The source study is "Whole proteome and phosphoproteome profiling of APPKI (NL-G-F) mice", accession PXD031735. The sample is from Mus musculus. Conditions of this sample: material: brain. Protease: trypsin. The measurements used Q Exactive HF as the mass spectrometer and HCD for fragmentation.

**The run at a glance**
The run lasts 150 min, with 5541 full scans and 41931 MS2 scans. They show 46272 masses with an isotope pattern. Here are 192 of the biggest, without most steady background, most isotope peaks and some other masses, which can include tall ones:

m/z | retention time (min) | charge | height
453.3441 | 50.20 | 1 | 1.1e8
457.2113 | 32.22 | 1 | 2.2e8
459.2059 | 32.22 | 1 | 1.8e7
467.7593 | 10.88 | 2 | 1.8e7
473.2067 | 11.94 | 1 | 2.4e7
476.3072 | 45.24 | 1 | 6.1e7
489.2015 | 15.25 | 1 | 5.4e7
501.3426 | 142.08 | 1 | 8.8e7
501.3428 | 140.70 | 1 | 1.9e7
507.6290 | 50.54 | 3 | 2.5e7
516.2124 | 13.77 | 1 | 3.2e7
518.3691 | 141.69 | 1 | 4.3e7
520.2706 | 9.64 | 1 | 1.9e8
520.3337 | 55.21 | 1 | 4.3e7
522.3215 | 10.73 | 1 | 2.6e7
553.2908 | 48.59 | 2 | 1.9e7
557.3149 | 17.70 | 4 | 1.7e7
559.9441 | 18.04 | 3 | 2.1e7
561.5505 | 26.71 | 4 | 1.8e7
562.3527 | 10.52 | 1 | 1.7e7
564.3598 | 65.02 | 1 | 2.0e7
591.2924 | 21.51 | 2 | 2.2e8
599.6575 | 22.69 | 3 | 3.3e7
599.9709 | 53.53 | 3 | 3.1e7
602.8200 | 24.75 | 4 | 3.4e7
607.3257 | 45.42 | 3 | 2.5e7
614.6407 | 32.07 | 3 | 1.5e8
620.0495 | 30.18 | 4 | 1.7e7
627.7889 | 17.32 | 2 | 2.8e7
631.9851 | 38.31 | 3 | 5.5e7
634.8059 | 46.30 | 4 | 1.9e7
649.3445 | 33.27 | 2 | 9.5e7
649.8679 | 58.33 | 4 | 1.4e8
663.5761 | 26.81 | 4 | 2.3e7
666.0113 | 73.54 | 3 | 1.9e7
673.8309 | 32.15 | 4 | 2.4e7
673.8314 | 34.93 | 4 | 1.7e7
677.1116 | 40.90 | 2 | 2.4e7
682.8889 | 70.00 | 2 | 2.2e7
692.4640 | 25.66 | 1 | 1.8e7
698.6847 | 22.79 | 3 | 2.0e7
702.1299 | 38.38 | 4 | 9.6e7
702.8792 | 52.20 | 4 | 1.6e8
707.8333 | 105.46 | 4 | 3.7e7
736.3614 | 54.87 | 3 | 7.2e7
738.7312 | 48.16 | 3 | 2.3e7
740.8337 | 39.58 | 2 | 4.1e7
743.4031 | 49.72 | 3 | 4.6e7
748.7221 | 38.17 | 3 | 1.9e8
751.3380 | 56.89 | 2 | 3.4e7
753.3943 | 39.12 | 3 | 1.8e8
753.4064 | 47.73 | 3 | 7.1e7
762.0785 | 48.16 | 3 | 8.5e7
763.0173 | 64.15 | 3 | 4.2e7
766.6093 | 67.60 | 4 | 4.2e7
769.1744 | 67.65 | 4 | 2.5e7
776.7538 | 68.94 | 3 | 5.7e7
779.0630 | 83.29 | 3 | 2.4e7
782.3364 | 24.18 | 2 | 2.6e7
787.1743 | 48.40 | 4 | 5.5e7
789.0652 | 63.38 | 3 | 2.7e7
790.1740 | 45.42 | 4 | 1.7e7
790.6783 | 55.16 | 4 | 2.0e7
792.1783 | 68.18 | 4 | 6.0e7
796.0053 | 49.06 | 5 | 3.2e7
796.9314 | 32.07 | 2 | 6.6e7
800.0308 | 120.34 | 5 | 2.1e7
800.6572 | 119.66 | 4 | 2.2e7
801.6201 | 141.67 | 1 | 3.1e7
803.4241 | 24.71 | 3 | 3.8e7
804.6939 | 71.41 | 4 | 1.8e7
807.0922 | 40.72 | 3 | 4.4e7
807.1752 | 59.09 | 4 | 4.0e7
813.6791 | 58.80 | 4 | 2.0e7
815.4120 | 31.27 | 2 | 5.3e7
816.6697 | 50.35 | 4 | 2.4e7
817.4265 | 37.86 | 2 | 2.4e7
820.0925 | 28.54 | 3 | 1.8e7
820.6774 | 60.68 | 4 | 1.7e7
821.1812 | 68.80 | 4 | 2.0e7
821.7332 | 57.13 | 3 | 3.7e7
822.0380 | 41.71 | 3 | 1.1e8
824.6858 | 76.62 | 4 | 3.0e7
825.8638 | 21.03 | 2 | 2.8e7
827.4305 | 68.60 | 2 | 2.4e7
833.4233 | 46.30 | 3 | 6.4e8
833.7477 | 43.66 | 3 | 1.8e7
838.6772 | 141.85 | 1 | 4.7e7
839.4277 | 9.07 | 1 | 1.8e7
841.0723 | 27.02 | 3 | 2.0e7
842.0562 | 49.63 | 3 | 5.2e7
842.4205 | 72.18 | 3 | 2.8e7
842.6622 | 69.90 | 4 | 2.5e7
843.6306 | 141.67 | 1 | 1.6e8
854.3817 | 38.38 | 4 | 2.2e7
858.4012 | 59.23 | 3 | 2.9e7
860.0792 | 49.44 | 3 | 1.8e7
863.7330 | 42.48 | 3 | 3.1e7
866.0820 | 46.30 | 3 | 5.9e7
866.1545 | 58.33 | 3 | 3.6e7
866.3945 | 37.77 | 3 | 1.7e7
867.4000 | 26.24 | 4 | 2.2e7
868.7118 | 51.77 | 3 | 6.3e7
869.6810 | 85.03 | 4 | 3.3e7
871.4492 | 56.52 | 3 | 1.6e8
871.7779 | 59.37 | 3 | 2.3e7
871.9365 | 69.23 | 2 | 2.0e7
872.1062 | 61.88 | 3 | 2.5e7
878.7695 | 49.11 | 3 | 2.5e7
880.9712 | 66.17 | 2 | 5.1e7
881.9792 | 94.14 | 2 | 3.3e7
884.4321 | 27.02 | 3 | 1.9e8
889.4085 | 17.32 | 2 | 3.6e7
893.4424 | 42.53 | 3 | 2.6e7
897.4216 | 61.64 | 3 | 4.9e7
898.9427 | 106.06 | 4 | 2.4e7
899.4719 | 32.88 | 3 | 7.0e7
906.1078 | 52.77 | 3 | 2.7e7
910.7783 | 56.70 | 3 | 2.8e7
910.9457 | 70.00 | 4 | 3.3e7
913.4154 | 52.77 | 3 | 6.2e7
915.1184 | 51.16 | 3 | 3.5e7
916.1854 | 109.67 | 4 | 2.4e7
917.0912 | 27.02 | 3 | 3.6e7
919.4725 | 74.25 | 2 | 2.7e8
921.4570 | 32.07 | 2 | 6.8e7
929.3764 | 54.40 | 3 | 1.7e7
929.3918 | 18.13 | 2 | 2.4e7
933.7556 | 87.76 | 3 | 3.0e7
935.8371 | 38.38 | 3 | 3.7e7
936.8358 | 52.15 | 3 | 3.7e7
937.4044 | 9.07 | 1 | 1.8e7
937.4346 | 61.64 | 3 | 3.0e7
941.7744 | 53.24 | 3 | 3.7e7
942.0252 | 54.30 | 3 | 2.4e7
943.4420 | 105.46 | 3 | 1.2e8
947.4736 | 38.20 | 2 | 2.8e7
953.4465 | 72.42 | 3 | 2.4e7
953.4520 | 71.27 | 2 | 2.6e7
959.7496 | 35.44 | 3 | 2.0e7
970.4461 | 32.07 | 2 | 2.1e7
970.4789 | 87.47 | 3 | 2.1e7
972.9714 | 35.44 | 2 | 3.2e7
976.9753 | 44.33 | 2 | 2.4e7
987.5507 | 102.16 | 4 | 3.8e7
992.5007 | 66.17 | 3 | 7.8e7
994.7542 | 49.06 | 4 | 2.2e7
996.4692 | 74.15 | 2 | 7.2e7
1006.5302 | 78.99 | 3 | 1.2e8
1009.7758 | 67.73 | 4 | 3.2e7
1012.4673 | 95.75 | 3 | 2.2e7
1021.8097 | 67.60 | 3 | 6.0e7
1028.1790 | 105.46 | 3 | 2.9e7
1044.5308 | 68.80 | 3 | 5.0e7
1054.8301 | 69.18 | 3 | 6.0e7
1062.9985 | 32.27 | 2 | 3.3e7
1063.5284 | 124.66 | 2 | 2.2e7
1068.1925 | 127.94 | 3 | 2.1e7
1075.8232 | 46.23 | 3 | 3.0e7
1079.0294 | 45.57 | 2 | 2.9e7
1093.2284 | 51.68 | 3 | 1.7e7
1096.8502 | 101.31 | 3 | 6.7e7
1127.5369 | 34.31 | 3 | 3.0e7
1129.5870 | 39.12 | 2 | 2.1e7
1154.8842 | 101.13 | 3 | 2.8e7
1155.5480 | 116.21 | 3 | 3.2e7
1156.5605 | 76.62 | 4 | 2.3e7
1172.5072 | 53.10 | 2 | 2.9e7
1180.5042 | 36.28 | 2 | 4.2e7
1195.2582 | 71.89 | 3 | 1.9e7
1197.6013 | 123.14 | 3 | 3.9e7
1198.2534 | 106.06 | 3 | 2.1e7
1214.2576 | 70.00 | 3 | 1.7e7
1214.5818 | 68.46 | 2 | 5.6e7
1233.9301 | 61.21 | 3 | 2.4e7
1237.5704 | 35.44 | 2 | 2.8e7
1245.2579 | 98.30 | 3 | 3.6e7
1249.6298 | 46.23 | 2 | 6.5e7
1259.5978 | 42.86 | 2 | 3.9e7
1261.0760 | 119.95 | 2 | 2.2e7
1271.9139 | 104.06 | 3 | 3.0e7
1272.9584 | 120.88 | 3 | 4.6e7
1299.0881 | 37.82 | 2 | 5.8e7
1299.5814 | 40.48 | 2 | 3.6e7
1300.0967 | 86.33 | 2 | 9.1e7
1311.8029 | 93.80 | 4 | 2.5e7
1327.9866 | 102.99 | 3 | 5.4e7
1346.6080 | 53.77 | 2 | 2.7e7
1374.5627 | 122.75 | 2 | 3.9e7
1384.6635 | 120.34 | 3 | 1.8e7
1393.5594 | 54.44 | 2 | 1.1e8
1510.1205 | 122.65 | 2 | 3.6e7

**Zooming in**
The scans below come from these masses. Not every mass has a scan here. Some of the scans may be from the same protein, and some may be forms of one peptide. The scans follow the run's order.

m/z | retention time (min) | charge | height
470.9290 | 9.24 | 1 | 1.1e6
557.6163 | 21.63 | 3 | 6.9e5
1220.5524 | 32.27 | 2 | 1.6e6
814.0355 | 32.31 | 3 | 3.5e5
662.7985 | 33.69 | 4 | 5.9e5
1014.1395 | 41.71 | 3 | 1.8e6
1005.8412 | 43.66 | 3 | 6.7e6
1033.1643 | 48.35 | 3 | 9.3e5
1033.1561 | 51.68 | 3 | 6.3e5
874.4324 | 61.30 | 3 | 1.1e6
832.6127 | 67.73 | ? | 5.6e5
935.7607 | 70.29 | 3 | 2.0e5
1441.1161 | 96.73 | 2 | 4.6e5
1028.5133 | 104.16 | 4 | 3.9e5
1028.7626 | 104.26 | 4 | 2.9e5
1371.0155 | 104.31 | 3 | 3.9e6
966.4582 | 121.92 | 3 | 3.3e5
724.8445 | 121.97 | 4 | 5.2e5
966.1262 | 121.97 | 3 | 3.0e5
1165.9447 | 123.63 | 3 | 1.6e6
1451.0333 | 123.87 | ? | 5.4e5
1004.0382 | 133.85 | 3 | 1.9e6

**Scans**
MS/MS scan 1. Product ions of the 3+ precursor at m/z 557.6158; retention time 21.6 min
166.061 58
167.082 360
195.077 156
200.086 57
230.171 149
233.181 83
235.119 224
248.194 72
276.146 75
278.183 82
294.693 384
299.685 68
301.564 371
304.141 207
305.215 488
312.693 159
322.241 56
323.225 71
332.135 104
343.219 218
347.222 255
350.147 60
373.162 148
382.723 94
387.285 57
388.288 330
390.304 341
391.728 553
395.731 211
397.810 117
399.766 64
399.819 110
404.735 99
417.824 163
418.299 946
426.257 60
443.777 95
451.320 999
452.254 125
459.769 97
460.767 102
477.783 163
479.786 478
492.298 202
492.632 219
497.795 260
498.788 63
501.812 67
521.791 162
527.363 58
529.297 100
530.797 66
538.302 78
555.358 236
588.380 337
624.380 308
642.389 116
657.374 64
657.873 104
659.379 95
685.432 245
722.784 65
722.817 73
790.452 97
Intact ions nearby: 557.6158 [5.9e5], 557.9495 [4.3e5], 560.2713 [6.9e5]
Peaks accounted for:
- y(1)+, 451.320
- y(2)+, 588.380
- y(2)++, 294.693
- y(3)+, 685.432
- y(3)++, 343.219
- b(1)+, 418.299
- b(2)+, 555.358
- b(2)++, 278.183
- y(5)-H3PO4++, 426.257
- b(3)-H3PO4+, 624.380
- b(3)-H3PO4++, 312.693
- a(1)+, 390.304
- a(2)+, 527.363
- whole tag, 305.215
Sequence: [TMTpro]-IHS[Phospho]PS[Phospho]PHK[TMTpro] - firm, 99%

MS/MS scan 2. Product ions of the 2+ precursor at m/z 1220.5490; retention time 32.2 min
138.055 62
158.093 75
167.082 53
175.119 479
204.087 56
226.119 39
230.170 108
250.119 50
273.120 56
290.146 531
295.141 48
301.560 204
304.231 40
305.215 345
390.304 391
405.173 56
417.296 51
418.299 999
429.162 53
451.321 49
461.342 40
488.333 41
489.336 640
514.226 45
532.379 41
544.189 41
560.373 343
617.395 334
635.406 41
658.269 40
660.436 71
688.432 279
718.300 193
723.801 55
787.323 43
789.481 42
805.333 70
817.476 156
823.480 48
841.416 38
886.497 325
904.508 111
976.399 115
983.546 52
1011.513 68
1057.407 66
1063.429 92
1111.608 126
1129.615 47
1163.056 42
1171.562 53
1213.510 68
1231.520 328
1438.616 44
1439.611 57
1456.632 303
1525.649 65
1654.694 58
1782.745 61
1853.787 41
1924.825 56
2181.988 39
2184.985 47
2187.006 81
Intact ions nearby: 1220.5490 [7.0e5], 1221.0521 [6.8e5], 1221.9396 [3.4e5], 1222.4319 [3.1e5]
Peaks accounted for:
- y(1)+, 175.119
- y(2)+, 290.146
- y(3)+, 405.173
- y(6)+, 718.300
- y(7)+, 805.333
- y(9)+, 976.399
- y(10)+, 1063.429
- y(12)+, 1231.520
- y(14)+, 1456.632
- b(1)+, 418.299
- b(2)+, 489.336
- b(3)+, 560.373
- b(4)+, 617.395
- b(5)+, 688.432
- b(6)+, 817.476
- y(1)-NH3+, 158.093
- y(2)-NH3+, 273.120
- y(7)-H2O+, 787.323
- y(12)-H2O+, 1213.510
- y(14)-H2O+, 1438.616
- y(14)-NH3+, 1439.611
- y(15)-H3PO4+, 1525.649
- y(16)-H3PO4+, 1654.694
- y(18)-H3PO4+, 1782.745
- y(19)-H3PO4+, 1853.787
- y(20)-H3PO4+, 1924.825
- b(7)-H3PO4+, 886.497
- b(8)-H3PO4+, 983.546
- b(9)-H3PO4+, 1111.608
- a(1)+, 390.304
- a(2)+, 461.342
- a(3)+, 532.379
- a(5)+, 660.436
- a(6)+, 789.481
- precursor-H3PO4++, 1171.562
- internal-PQ, 226.119
- internal-PSED, 429.162
- internal-PASGNS, 514.226
- internal-PSEDD, 544.189
- whole tag, 305.215
Sequence: [TMTpro]-LAAGAES[Phospho]PQPASGNSPSEDDR - firm, 99%

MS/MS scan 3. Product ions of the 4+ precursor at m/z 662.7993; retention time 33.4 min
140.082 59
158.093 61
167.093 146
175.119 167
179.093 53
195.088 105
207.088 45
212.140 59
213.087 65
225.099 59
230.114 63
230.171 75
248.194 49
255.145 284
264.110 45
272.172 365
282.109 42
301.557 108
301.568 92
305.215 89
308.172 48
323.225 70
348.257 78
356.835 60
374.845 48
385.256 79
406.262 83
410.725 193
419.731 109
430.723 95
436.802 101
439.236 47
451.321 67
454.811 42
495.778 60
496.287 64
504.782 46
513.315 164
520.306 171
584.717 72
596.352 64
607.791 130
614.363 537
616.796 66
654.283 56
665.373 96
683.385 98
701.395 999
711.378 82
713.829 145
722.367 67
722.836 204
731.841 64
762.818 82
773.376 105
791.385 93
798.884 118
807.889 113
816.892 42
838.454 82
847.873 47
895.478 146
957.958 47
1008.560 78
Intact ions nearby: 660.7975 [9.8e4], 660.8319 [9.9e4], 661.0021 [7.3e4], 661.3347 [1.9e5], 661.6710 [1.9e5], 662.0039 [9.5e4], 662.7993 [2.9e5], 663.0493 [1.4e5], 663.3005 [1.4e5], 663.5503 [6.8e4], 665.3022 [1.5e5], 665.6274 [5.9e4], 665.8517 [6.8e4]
Peaks accounted for:
- y(1)+, 175.119
- y(2)+, 272.172
- y(3)+, 385.256
- y(4)+, 513.315
- y(5)+, 614.363
- y(6)+, 701.395
- y(7)+, 838.454
- y(7)++, 419.731
- y(8)+, 895.478
- y(9)+, 1008.560
- y(9)++, 504.782
- b(1)+, 406.262
- b(2)+, 520.306
- y(1)-NH3+, 158.093
- y(2)-NH3+, 255.145
- y(4)-NH3+, 496.287
- y(5)-H2O+, 596.352
- y(6)-H2O+, 683.385
- y(7)-H2O++, 410.725
- y(8)-H2O++, 439.236
- y(9)-H2O++, 495.778
- b(5)-H3PO4+, 791.385
- internal-GH-CO, 167.093
- internal-GH, 195.088
- internal-HS-H2O, 207.088
- internal-PD, 213.087
- internal-HS, 225.099
- internal-TQ, 230.114
- internal-LGH, 308.172
- whole tag, 305.215
Sequence: [TMTpro]-TNS[Phospho]SDSERS[Phospho]PDLGHSTQIPR - speculative, 30% / [TMTpro]-TNSS[Phospho]DSERS[Phospho]PDLGHSTQIPR - speculative, 30% / [TMTpro]-TNSSDS[Phospho]ERS[Phospho]PDLGHSTQIPR - speculative, 20% / [TMTpro]-TNS[Phospho]SDS[Phospho]ERSPDLGHSTQIPR - speculative, 10%
Too few site-determining ions to place the modification firmly.

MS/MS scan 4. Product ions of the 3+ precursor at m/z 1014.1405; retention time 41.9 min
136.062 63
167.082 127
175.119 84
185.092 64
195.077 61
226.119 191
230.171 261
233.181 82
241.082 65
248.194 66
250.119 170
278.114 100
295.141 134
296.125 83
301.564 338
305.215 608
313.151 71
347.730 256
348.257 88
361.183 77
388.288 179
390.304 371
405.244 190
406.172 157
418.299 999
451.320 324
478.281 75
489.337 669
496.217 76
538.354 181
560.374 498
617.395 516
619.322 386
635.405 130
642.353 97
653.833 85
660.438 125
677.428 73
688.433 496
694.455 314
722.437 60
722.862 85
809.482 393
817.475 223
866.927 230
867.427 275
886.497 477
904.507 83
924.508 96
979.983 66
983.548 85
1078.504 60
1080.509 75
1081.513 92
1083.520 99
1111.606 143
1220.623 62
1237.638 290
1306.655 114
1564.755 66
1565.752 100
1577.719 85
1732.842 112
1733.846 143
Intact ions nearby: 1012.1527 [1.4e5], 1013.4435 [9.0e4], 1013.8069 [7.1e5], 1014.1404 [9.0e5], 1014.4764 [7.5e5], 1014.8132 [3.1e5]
Peaks accounted for:
- y(1)+, 451.320
- y(2)+, 538.354
- y(3)+, 694.455
- y(3)++, 347.730
- y(4)+, 809.482
- y(4)++, 405.244
- y(5)+, 924.508
- y(8)+, 1237.638
- y(8)++, 619.322
- b(1)+, 418.299
- b(2)+, 489.337
- b(3)+, 560.374
- b(4)+, 617.395
- b(5)+, 688.433
- b(6)+, 817.475
- y(3)-NH3+, 677.428
- y(9)-H3PO4++, 653.833
- y(12)-H3PO4+, 1564.755
- y(14)-H3PO4+, 1732.842
- y(14)-H3PO4++, 866.927
- b(7)-H3PO4+, 886.497
- b(8)-H3PO4+, 983.548
- b(9)-H3PO4+, 1111.606
- a(1)+, 390.304
- a(5)+, 660.438
- internal-PS-H2O, 167.082
- internal-PS, 185.092
- internal-PQ, 226.119
- internal-PASG, 313.151
- whole tag, 305.215
- y(14)-H3PO4++ M+1, 867.427
- y(12)-H3PO4+ M+1, 1565.752
- y(14)-H3PO4+ M+1, 1733.846
Sequence: [TMTpro]-LAAGAES[Phospho]PQPASGNS[Phospho]PSEDDRSK[TMTpro] selected as M+1 - fair, 80% / [TMTpro]-LAAGAES[Phospho]PQPAS[Phospho]GNSPSEDDRSK[TMTpro] selected as M+1 - speculative, 15%
Too few site-determining ions to place the modification firmly.

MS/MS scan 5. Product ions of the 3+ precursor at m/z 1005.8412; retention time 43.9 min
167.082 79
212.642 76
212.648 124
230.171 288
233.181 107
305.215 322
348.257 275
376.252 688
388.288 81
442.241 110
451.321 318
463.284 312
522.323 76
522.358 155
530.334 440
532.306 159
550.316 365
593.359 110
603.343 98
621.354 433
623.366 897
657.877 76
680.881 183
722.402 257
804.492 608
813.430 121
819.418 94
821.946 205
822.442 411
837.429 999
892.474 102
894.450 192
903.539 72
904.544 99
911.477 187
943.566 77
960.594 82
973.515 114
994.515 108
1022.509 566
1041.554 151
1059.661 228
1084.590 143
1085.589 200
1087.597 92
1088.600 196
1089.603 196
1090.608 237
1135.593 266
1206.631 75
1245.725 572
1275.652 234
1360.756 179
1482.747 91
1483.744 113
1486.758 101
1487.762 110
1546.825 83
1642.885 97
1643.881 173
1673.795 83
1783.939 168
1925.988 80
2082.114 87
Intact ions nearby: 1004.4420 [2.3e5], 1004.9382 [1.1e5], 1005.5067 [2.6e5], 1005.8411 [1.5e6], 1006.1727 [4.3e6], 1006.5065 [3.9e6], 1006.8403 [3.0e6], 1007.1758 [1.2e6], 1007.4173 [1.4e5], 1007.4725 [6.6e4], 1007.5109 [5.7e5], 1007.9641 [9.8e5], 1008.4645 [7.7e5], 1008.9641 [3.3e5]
Peaks accounted for:
- y(1)+, 451.321
- y(2)+, 522.358
- y(5)+, 804.492
- y(6)+, 960.594
- y(7)+, 1059.661
- y(7)++, 530.334
- y(9)+, 1245.725
- y(9)++, 623.366
- y(13)+, 1642.885
- y(13)++, 821.946
- b(1)+, 376.252
- b(2)+, 463.284
- b(3)+, 550.316
- b(4)+, 621.354
- b(5)+, 722.402
- b(6)+, 837.429
- b(7)+, 894.450
- b(8)+, 1022.509
- b(9)+, 1135.593
- b(10)+, 1206.631
- y(6)-NH3+, 943.566
- y(13)-NH3++, 813.430
- b(3)-H2O+, 532.306
- b(4)-H2O+, 603.343
- b(6)-H2O+, 819.418
- b(11)-H3PO4+, 1275.652
- a(1)+, 348.257
- a(3)+, 522.323
- a(4)+, 593.359
- a(8)+, 994.515
- internal-GEVR, 442.241
- whole tag, 305.215
- y(13)+ M+1, 1643.881
Sequence: [TMTpro]-ASSATDGQLAS[Phospho]PGENGEVRPGQAK[TMTpro] - firm, 99%

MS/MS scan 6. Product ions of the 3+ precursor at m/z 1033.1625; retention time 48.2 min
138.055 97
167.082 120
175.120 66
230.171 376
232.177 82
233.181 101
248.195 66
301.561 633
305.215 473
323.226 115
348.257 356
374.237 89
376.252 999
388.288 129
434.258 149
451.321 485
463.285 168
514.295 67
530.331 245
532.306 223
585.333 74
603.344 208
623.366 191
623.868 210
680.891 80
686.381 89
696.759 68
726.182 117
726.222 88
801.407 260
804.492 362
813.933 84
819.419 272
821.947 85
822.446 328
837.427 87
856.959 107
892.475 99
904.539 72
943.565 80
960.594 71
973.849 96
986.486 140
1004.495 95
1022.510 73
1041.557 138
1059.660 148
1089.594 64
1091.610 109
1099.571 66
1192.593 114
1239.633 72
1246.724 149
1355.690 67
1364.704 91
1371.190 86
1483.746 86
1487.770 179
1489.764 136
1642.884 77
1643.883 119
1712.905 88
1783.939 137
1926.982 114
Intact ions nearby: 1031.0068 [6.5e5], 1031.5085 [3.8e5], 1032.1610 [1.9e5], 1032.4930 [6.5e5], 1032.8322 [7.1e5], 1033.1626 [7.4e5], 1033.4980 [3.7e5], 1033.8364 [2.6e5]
Peaks accounted for:
- y(1)+, 451.321
- y(5)+, 804.492
- y(6)+, 960.594
- y(7)+, 1059.660
- y(7)++, 530.331
- y(9)++, 623.366
- y(13)+, 1643.883
- y(13)++, 822.446
- b(1)+, 376.252
- b(2)+, 463.285
- y(6)-NH3+, 943.565
- y(13)-NH3++, 813.933
- y(14)-H3PO4+, 1712.905
- y(15)-H3PO4+, 1783.939
- y(15)-H3PO4++, 892.475
- y(18)-H3PO4++, 1041.557
- b(3)-H2O+, 532.306
- b(4)-H2O+, 603.344
- b(6)-H3PO4+, 819.419
- b(8)-H3PO4+, 1004.495
- a(1)+, 348.257
- whole tag, 305.215
- y(9)++ M+1, 623.868
Sequence: [TMTpro]-ASSAT[Phospho]DGQLAS[Phospho]PGEN[Deamidated]GEVRPGQAK[TMTpro] selected as M+1 - good, 85% / anything else - speculative, 15%

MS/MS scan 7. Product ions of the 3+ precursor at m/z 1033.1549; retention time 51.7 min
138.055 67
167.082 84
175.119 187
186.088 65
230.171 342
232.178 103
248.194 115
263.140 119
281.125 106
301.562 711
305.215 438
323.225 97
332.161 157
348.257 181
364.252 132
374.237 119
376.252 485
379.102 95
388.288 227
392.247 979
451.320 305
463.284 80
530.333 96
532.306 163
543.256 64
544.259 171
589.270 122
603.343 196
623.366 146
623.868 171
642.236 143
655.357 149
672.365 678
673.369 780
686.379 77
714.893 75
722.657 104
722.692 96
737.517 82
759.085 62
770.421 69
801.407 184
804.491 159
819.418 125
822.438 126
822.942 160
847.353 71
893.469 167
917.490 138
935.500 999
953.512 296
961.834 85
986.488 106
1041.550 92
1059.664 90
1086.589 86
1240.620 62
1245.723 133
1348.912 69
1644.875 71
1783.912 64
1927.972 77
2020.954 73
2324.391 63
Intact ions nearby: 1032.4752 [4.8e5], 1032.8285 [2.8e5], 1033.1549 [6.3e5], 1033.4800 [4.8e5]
Peaks accounted for:
- y(1)+, 451.320
- y(5)+, 804.491
- y(7)+, 1059.664
- y(7)++, 530.333
- y(9)+, 1245.723
- y(9)++, 623.366
- y(13)++, 822.438
- b(1)+, 376.252
- b(2)+, 463.284
- y(10)-NH3++, 672.365
- y(18)-H3PO4++, 1041.550
- b(3)-H3PO4+, 532.306
- b(4)-H3PO4+, 603.343
- b(6)-H3PO4+, 819.418
- a(1)+, 348.257
- whole tag, 305.215
- y(9)++ M+1, 623.868
- y(13)++ M+1, 822.942
Sequence: [TMTpro]-ASS[Phospho]ATDGQLAS[Phospho]PGEN[Deamidated]GEVRPGQAK[TMTpro] selected as M+1 - good, 85% / anything else - speculative, 15%

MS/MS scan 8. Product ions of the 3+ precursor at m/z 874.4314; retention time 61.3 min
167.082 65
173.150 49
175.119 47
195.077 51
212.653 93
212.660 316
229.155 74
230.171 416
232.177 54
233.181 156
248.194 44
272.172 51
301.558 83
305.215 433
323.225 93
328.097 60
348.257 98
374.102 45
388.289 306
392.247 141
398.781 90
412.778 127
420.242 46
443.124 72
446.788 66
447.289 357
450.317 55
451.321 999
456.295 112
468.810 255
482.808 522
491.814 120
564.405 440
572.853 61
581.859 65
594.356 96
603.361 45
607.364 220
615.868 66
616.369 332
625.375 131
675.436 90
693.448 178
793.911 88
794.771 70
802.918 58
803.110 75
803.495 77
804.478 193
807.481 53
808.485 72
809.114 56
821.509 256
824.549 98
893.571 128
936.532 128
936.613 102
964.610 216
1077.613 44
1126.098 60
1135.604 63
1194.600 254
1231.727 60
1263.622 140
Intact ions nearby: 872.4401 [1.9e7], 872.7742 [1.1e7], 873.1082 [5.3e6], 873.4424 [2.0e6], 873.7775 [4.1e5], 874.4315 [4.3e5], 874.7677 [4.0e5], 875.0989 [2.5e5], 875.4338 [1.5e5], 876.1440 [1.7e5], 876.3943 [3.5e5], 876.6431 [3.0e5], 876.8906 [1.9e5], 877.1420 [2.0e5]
Peaks accounted for:
- y(1)+, 451.321
- y(2)+, 564.405
- y(3)+, 693.448
- y(4)+, 821.509
- y(5)+, 936.532
- y(7)+, 1194.600
- b(1)+, 392.247
- b(2)+, 824.549
- b(2)++, 412.778
- y(3)-H2O+, 675.436
- y(4)-H2O+, 803.495
- y(4)-NH3+, 804.478
- y(8)-H3PO4+, 1263.622
- b(3)-H3PO4+, 893.571
- b(3)-H3PO4++, 447.289
- b(4)-H3PO4+, 964.610
- b(4)-H3PO4++, 482.808
- b(6)-H3PO4++, 581.859
- internal-PC[+58.0055]D, 374.102
- whole tag, 305.215
Sequence: [+304.2071]-SK[+304.2071]S[+79.9663]APTS[+79.9663]PC[+58.0055]DQELK[+304.2071] - good, 85% / anything else - speculative, 15%

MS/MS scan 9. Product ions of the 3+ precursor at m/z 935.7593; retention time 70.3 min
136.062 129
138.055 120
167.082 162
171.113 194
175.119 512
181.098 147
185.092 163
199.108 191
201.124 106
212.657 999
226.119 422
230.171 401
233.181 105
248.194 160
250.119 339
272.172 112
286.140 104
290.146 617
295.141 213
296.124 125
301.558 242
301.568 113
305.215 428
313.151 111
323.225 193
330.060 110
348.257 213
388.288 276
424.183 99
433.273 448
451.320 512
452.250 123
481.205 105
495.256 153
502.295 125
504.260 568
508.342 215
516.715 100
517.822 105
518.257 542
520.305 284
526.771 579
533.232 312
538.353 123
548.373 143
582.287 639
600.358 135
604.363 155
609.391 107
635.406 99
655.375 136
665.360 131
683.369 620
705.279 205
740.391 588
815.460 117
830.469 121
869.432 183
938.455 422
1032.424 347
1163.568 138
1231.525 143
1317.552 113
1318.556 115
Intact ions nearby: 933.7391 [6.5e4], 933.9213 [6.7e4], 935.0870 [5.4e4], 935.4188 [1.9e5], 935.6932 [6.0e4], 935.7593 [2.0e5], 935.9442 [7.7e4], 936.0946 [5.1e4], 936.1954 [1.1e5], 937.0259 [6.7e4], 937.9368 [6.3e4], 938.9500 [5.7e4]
Peaks accounted for:
- y(1)+, 175.119
- y(2)+, 290.146
- y(4)+, 533.232
- y(6)+, 705.279
- y(9)+, 1032.424
- y(9)++, 516.715
- y(12)+, 1317.552
- b(1)+, 433.273
- b(2)+, 520.305
- b(3)+, 683.369
- b(4)+, 740.391
- b(5)+, 869.432
- b(2)-H2O+, 502.295
- b(3)-H2O+, 665.360
- b(6)-H3PO4+, 938.455
- b(8)-H3PO4+, 1163.568
- a(3)+, 655.375
- internal-SPT, 286.140
- whole tag, 305.215
- y(12)+ M+1, 1318.556
Sequence: [TMTpro]-QSYGES[Phospho]PQLLSPTPTEGDQDDR selected as M+1 - firm, 99%

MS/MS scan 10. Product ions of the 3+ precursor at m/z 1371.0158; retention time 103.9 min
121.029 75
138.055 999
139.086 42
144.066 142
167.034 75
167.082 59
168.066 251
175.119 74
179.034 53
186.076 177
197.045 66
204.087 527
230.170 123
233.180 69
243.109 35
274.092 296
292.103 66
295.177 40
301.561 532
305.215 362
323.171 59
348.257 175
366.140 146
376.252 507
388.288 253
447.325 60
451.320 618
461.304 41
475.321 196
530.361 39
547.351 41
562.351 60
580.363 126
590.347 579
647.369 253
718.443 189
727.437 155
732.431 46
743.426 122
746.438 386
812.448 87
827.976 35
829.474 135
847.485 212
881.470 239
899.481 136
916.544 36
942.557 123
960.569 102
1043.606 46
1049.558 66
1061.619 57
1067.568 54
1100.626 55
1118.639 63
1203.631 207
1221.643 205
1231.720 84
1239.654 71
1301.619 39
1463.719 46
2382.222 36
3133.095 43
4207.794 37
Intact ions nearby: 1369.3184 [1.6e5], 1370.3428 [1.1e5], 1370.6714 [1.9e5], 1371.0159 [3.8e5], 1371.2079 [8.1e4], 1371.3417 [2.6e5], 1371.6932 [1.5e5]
Peaks accounted for:
- y(1)+, 451.320
- y(2)+, 580.363
- y(3)+, 743.426
- b(1)+, 376.252
- b(2)+, 475.321
- b(3)+, 590.347
- b(4)+, 647.369
- b(5)+, 746.438
- b(6)+, 847.485
- b(7)+, 960.569
- b(8)+, 1061.619
- b(9)+, 1118.639
- b(10)+, 1231.720
- y(4)-H3PO4+, 812.448
- y(5)-H3PO4+, 899.481
- y(9)-H3PO4+, 1239.654
- b(6)-H2O+, 829.474
- b(7)-H2O+, 942.557
- b(8)-H2O+, 1043.606
- b(9)-H2O+, 1100.626
- a(1)+, 348.257
- a(2)+, 447.325
- a(3)+, 562.351
- a(5)+, 718.443
- internal-NQ, 243.109
- internal-K[TMTpro]P, 530.361
- internal-NK[TMTpro], 547.351
- internal-GQNK[TMTpro], 732.431
- whole tag, 305.215
Sequence: [TMTpro]-AVDGVTLTGINQTGDQS[Phospho]GQNK[TMTpro]PGSVSS[Phospho]YEK[TMTpro] selected as M+1 - tentative, 45% / [TMTpro]-AVDGVTLTGINQT[Phospho]GDQSGQNK[TMTpro]PGSVSS[Phospho]YEK[TMTpro] selected as M+1 - tentative, 40% / [TMTpro]-AVDGVTLTGINQTGDQS[Phospho]GQNK[TMTpro]PGSVS[Phospho]SYEK[TMTpro] selected as M+1 - speculative, 5% / [TMTpro]-AVDGVTLTGINQT[Phospho]GDQSGQNK[TMTpro]PGSVS[Phospho]SYEK[TMTpro] selected as M+1 - speculative, 5%
Too few site-determining ions to place the modification firmly.

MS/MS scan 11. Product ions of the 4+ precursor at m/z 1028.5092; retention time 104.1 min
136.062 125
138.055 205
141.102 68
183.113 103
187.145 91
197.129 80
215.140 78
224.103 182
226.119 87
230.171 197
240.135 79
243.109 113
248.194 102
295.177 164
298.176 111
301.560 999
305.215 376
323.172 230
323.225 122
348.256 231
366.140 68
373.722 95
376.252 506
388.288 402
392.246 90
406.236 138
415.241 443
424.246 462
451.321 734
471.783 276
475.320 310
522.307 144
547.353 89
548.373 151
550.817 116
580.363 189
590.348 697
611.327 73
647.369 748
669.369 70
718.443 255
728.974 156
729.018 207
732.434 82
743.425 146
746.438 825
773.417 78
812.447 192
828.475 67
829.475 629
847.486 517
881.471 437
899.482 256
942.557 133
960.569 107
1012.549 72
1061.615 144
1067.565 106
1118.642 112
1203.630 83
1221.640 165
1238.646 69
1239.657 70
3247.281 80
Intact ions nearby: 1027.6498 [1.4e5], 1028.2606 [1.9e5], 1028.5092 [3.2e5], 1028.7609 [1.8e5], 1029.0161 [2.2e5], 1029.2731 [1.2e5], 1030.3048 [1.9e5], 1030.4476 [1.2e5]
Peaks accounted for:
- y(1)+, 451.321
- y(2)+, 580.363
- y(3)+, 743.425
- b(1)+, 376.252
- b(2)+, 475.320
- b(3)+, 590.348
- b(4)+, 647.369
- b(5)+, 746.438
- b(6)+, 847.486
- b(7)+, 960.569
- b(8)+, 1061.615
- b(9)+, 1118.642
- y(4)-H3PO4+, 812.447
- y(5)-H3PO4+, 899.482
- y(9)-H3PO4+, 1239.657
- b(6)-H2O+, 829.475
- b(7)-H2O+, 942.557
- a(1)+, 348.256
- a(5)+, 718.443
- internal-TL-CO, 187.145
- internal-TL-H2O, 197.129
- internal-TL, 215.140
- internal-NQ, 243.109
- internal-NK[TMTpro], 547.353
- internal-GQNK[TMTpro], 732.434
- whole tag, 305.215
Sequence: [TMTpro]-AVDGVTLTGINQTGDQS[Phospho]GQNK[TMTpro]PGSVSS[Phospho]YEK[TMTpro] selected as M+1 - tentative, 45% / [TMTpro]-AVDGVTLTGINQT[Phospho]GDQSGQNK[TMTpro]PGSVSS[Phospho]YEK[TMTpro] selected as M+1 - speculative, 30% / [TMTpro]-AVDGVTLT[Phospho]GINQTGDQSGQNK[TMTpro]PGSVSS[Phospho]YEK[TMTpro] selected as M+1 - speculative, 10% / [TMTpro]-AVDGVTLTGINQTGDQSGQNK[TMTpro]PGS[Phospho]VSS[Phospho]YEK[TMTpro] selected as M+1 - speculative, 5%
Too few site-determining ions to place the modification firmly.

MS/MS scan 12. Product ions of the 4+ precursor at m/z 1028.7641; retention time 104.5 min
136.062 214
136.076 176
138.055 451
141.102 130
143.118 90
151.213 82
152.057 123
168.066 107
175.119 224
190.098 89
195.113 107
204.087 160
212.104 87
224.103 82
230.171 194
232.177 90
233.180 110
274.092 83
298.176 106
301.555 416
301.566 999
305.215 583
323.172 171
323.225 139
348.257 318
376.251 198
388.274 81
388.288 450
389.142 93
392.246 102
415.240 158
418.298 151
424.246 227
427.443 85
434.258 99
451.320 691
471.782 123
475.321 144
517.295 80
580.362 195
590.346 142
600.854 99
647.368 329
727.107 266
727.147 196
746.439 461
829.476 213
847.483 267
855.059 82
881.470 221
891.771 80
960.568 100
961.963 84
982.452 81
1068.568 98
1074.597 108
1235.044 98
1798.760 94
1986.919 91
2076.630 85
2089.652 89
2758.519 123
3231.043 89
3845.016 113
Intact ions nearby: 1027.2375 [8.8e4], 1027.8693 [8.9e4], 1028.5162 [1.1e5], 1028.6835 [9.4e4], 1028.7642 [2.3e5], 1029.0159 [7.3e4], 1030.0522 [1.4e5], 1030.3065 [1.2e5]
Peaks accounted for:
- y(1)+, 451.320
- y(2)+, 580.362
- b(1)+, 376.251
- b(2)+, 475.321
- b(3)+, 590.346
- b(4)+, 647.368
- b(5)+, 746.439
- b(6)+, 847.483
- b(7)+, 960.568
- b(6)-H2O+, 829.476
- a(1)+, 348.257
- imm Y, 136.076
- whole tag, 305.215
Sequence: [TMTpro]-AVDGVTLTGINQTGDQSGQNK[TMTpro]PGSVS[Phospho]S[Phospho]YEK[TMTpro] selected as M+2 - speculative, 15% / [TMTpro]-AVDGVTLTGINQTGDQSGQNK[TMTpro]PGSVSS[Phospho]Y[Phospho]EK[TMTpro] selected as M+2 - speculative, 10% / [TMTpro]-AVDGVTLTGINQTGDQSGQNK[TMTpro]PGSVS[Phospho]SY[Phospho]EK[TMTpro] selected as M+2 - speculative, 10% / [TMTpro]-AVDGVTLTGINQTGDQSGQNK[TMTpro]PGS[Phospho]VSS[Phospho]YEK[TMTpro] selected as M+2 - speculative, 5% / anything else - tentative, 60%
Too few site-determining ions to place the modification firmly.

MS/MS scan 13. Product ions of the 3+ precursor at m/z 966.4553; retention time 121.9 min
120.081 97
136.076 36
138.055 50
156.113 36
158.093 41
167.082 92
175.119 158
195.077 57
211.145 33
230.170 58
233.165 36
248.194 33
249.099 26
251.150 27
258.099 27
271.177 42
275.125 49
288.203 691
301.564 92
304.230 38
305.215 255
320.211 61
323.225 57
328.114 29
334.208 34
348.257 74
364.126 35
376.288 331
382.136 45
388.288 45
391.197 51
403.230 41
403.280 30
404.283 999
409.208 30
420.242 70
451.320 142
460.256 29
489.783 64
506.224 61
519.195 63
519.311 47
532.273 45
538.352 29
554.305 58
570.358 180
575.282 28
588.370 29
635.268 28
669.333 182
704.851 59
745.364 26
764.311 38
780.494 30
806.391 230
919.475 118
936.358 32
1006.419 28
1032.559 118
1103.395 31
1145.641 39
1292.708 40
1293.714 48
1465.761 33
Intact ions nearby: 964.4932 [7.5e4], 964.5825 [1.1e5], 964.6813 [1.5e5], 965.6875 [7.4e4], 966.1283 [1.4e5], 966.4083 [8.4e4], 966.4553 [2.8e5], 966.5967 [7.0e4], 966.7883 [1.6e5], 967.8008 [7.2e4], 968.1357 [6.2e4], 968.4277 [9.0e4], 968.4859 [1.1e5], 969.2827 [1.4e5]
Peaks accounted for:
- y(1)+, 175.119
- y(2)+, 288.203
- y(3)+, 403.230
- y(4)+, 532.273
- y(5)+, 669.333
- y(6)+, 806.391
- y(7)+, 919.475
- y(8)+, 1032.559
- y(9)+, 1145.641
- y(10)+, 1292.708
- b(1)+, 404.283
- y(1)-NH3+, 158.093
- y(2)-NH3+, 271.177
- b(3)-H3PO4+, 570.358
- b(5)-H3PO4+, 780.494
- a(1)+, 376.288
- internal-PL, 211.145
- internal-IH, 251.150
- internal-HH, 275.125
- internal-HED-H2O, 364.126
- internal-HED, 382.136
- internal-HHED, 519.195
- imm F, 120.081
- whole tag, 305.215
- y(10)+ M+1, 1293.714
Sequence: [TMTpro]-VPS[Phospho]PLT[Phospho]DEEGDFILIHHEDLR selected as M+1 - firm, 99%

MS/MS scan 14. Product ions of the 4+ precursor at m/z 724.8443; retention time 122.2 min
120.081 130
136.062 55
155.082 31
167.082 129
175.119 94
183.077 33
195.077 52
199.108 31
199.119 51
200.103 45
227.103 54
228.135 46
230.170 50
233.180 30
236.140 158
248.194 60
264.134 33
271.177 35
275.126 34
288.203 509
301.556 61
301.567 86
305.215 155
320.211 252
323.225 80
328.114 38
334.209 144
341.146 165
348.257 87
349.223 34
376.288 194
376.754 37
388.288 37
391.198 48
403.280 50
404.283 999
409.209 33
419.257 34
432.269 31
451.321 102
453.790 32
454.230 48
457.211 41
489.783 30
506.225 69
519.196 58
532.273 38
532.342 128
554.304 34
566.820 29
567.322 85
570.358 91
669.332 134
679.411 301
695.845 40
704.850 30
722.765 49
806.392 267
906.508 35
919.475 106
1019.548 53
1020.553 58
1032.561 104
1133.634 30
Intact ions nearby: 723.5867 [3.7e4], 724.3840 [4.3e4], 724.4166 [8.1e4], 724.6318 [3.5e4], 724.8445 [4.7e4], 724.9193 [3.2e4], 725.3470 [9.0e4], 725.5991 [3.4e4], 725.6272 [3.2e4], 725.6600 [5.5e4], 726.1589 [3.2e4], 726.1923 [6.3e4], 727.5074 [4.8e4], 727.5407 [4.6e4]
Peaks accounted for:
- y(1)+, 175.119
- y(2)+, 288.203
- y(4)+, 532.273
- y(5)+, 669.332
- y(6)+, 806.392
- y(7)+, 919.475
- y(8)+, 1032.561
- b(1)+, 404.283
- y(2)-NH3+, 271.177
- b(3)-H3PO4+, 570.358
- a(1)+, 376.288
- internal-HH, 275.126
- internal-HHED, 519.196
- imm F, 120.081
- whole tag, 305.215
Sequence: [TMTpro]-VPS[Phospho]PLT[Phospho]DEEGDFILIHHEDLR - good, 90%

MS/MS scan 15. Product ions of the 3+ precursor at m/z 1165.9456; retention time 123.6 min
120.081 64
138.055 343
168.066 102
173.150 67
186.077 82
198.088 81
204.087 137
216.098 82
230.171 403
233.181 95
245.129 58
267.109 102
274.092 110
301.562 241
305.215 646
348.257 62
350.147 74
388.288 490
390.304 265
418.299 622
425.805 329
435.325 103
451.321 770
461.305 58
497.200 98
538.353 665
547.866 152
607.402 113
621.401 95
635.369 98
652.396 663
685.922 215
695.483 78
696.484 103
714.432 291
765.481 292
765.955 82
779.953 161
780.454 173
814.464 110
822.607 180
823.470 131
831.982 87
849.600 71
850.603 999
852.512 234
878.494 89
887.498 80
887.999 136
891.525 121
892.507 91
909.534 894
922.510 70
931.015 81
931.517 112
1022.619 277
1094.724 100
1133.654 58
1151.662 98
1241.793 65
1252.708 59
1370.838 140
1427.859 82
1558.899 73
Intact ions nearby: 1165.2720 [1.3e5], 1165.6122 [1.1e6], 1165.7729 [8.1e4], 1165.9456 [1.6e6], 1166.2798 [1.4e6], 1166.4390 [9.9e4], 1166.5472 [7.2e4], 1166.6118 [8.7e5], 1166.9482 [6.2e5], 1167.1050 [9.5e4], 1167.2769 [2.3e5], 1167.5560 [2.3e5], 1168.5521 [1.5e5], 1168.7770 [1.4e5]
Peaks accounted for:
- y(1)+, 451.321
- y(2)+, 538.353
- y(3)+, 652.396
- y(4)+, 765.481
- y(5)+, 852.512
- y(6)+, 909.534
- y(7)+, 1022.619
- y(8)+, 1151.662
- y(9)+, 1252.708
- b(1)+, 418.299
- b(2)+, 850.603
- b(2)++, 425.805
- b(4)+, 1094.724
- b(4)++, 547.866
- b(5)+, 1241.793
- b(5)++, 621.401
- b(6)+, 1370.838
- b(6)++, 685.922
- b(7)+, 1427.859
- b(7)++, 714.432
- b(8)+, 1558.899
- b(8)++, 779.953
- b(9)++, 823.470
- b(10)++, 887.498
- b(11)++, 931.015
- y(3)-NH3+, 635.369
- y(6)-H2O+, 891.525
- y(6)-NH3+, 892.507
- y(8)-H2O+, 1133.654
- b(9)-H2O++, 814.464
- b(10)-H2O++, 878.494
- a(1)+, 390.304
- a(2)+, 822.607
- internal-SQ-H2O, 198.088
- internal-SQ, 216.098
- internal-PF, 245.129
- imm F, 120.081
- whole tag, 305.215
- b(8)++ M+1, 780.454
- b(10)++ M+1, 887.999
- b(11)++ M+1, 931.517
Sequence: [TMTpro]-LK[TMTpro]PFFEGMSQSS[Phospho]SQTEIGSLNSK[TMTpro] selected as M+1 - tentative, 45% / [TMTpro]-LK[TMTpro]PFFEGMSQSSS[Phospho]QTEIGSLNSK[TMTpro] selected as M+1 - tentative, 40% / [TMTpro]-LK[TMTpro]PFFEGMSQS[Phospho]SSQTEIGSLNSK[TMTpro] selected as M+1 - speculative, 5%
Too few site-determining ions to place the modification firmly.

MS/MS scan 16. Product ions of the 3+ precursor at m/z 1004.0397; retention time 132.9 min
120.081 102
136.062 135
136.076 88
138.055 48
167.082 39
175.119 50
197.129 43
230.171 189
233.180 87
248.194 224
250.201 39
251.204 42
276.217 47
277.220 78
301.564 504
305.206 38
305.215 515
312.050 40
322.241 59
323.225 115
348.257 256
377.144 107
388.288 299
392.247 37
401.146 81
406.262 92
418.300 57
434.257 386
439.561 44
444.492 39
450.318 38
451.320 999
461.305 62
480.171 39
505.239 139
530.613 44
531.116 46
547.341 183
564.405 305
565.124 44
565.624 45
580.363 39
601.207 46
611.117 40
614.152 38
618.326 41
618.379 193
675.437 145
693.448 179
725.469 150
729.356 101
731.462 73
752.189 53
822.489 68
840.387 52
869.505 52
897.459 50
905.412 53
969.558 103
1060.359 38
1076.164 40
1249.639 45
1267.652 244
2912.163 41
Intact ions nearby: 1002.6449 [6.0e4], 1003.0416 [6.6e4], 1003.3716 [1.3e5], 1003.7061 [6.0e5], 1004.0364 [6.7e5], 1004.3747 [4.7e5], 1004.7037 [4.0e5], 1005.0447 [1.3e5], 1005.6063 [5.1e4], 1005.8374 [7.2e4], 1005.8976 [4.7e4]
Peaks accounted for: -
Sequence: no peptide assigned

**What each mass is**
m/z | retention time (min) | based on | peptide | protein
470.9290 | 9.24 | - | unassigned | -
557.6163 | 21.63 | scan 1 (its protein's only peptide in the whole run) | [TMTpro]-IHS[Phospho]PS[Phospho]PHK[TMTpro] | Phaf1 (rests on one peptide)
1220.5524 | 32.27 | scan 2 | [TMTpro]-LAAGAES[Phospho]PQPASGNSPSEDDR | Prkce
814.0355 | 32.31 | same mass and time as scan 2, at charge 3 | [TMTpro]-LAAGAES[Phospho]PQPASGNSPSEDDR | Prkce
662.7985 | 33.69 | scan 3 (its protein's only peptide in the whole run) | [TMTpro]-TNS[Phospho]SDSERS[Phospho]PDLGHSTQIPR (site uncertain) | Pacs1 (rests on one peptide)
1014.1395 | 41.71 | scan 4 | [TMTpro]-LAAGAES[Phospho]PQPASGNS[Phospho]PSEDDRSK[TMTpro] selected as M+1 (site uncertain) | Prkce
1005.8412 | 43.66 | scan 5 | [TMTpro]-ASSATDGQLAS[Phospho]PGENGEVRPGQAK[TMTpro] | Prkce
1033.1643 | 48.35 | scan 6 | [TMTpro]-ASSAT[Phospho]DGQLAS[Phospho]PGEN[Deamidated]GEVRPGQAK[TMTpro] selected as M+1 | Prkce
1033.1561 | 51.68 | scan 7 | [TMTpro]-ASS[Phospho]ATDGQLAS[Phospho]PGEN[Deamidated]GEVRPGQAK[TMTpro] selected as M+1 | Prkce
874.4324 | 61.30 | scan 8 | [+304.2071]-SK[+304.2071]S[+79.9663]APTS[+79.9663]PC[+58.0055]DQELK[+304.2071] | Prkce
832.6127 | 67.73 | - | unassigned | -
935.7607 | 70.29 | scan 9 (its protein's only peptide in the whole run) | [TMTpro]-QSYGES[Phospho]PQLLSPTPTEGDQDDR selected as M+1 | Ablim2 (or a close relative) (rests on one peptide)
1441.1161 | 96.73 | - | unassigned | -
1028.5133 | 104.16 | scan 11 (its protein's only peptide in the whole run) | [TMTpro]-AVDGVTLTGINQTGDQS[Phospho]GQNK[TMTpro]PGSVSS[Phospho]YEK[TMTpro] selected as M+1 (site uncertain) | Pacsin2 (rests on one peptide)
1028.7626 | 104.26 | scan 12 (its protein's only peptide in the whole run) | [TMTpro]-AVDGVTLTGINQTGDQSGQNK[TMTpro]PGSVS[Phospho]S[Phospho]YEK[TMTpro] selected as M+2 (only a guess) | Pacsin2, if the peptide is right (rests on one peptide)
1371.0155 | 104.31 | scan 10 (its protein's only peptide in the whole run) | [TMTpro]-AVDGVTLTGINQTGDQS[Phospho]GQNK[TMTpro]PGSVSS[Phospho]YEK[TMTpro] selected as M+1 (site uncertain) | Pacsin2 (rests on one peptide)
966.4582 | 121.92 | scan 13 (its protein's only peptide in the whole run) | [TMTpro]-VPS[Phospho]PLT[Phospho]DEEGDFILIHHEDLR selected as M+1 | Cc2d1b (rests on one peptide)
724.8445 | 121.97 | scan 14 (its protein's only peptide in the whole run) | [TMTpro]-VPS[Phospho]PLT[Phospho]DEEGDFILIHHEDLR | Cc2d1b (rests on one peptide)
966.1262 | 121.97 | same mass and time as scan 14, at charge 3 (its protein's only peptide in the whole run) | [TMTpro]-VPS[Phospho]PLT[Phospho]DEEGDFILIHHEDLR | Cc2d1b (rests on one peptide)
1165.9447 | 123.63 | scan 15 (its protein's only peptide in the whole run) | [TMTpro]-LK[TMTpro]PFFEGMSQSS[Phospho]SQTEIGSLNSK[TMTpro] selected as M+1 (site uncertain) | Pacs1 (rests on one peptide)
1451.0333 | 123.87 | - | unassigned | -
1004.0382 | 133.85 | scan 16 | unassigned | -

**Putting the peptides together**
- Scans 2, 4, 5, 6, 7 and 8: 4 peptides of Protein kinase C epsilon type (Prkce, P16054). These scans cover residues 323-357 and 378-401 of its 737 residues.
- Scans 3 and 15: 2 peptides of Phosphofurin acidic cluster sorting protein 1 (Pacs1, Q8K212). These scans cover residues 397-419 and 524-543 of its 961 residues.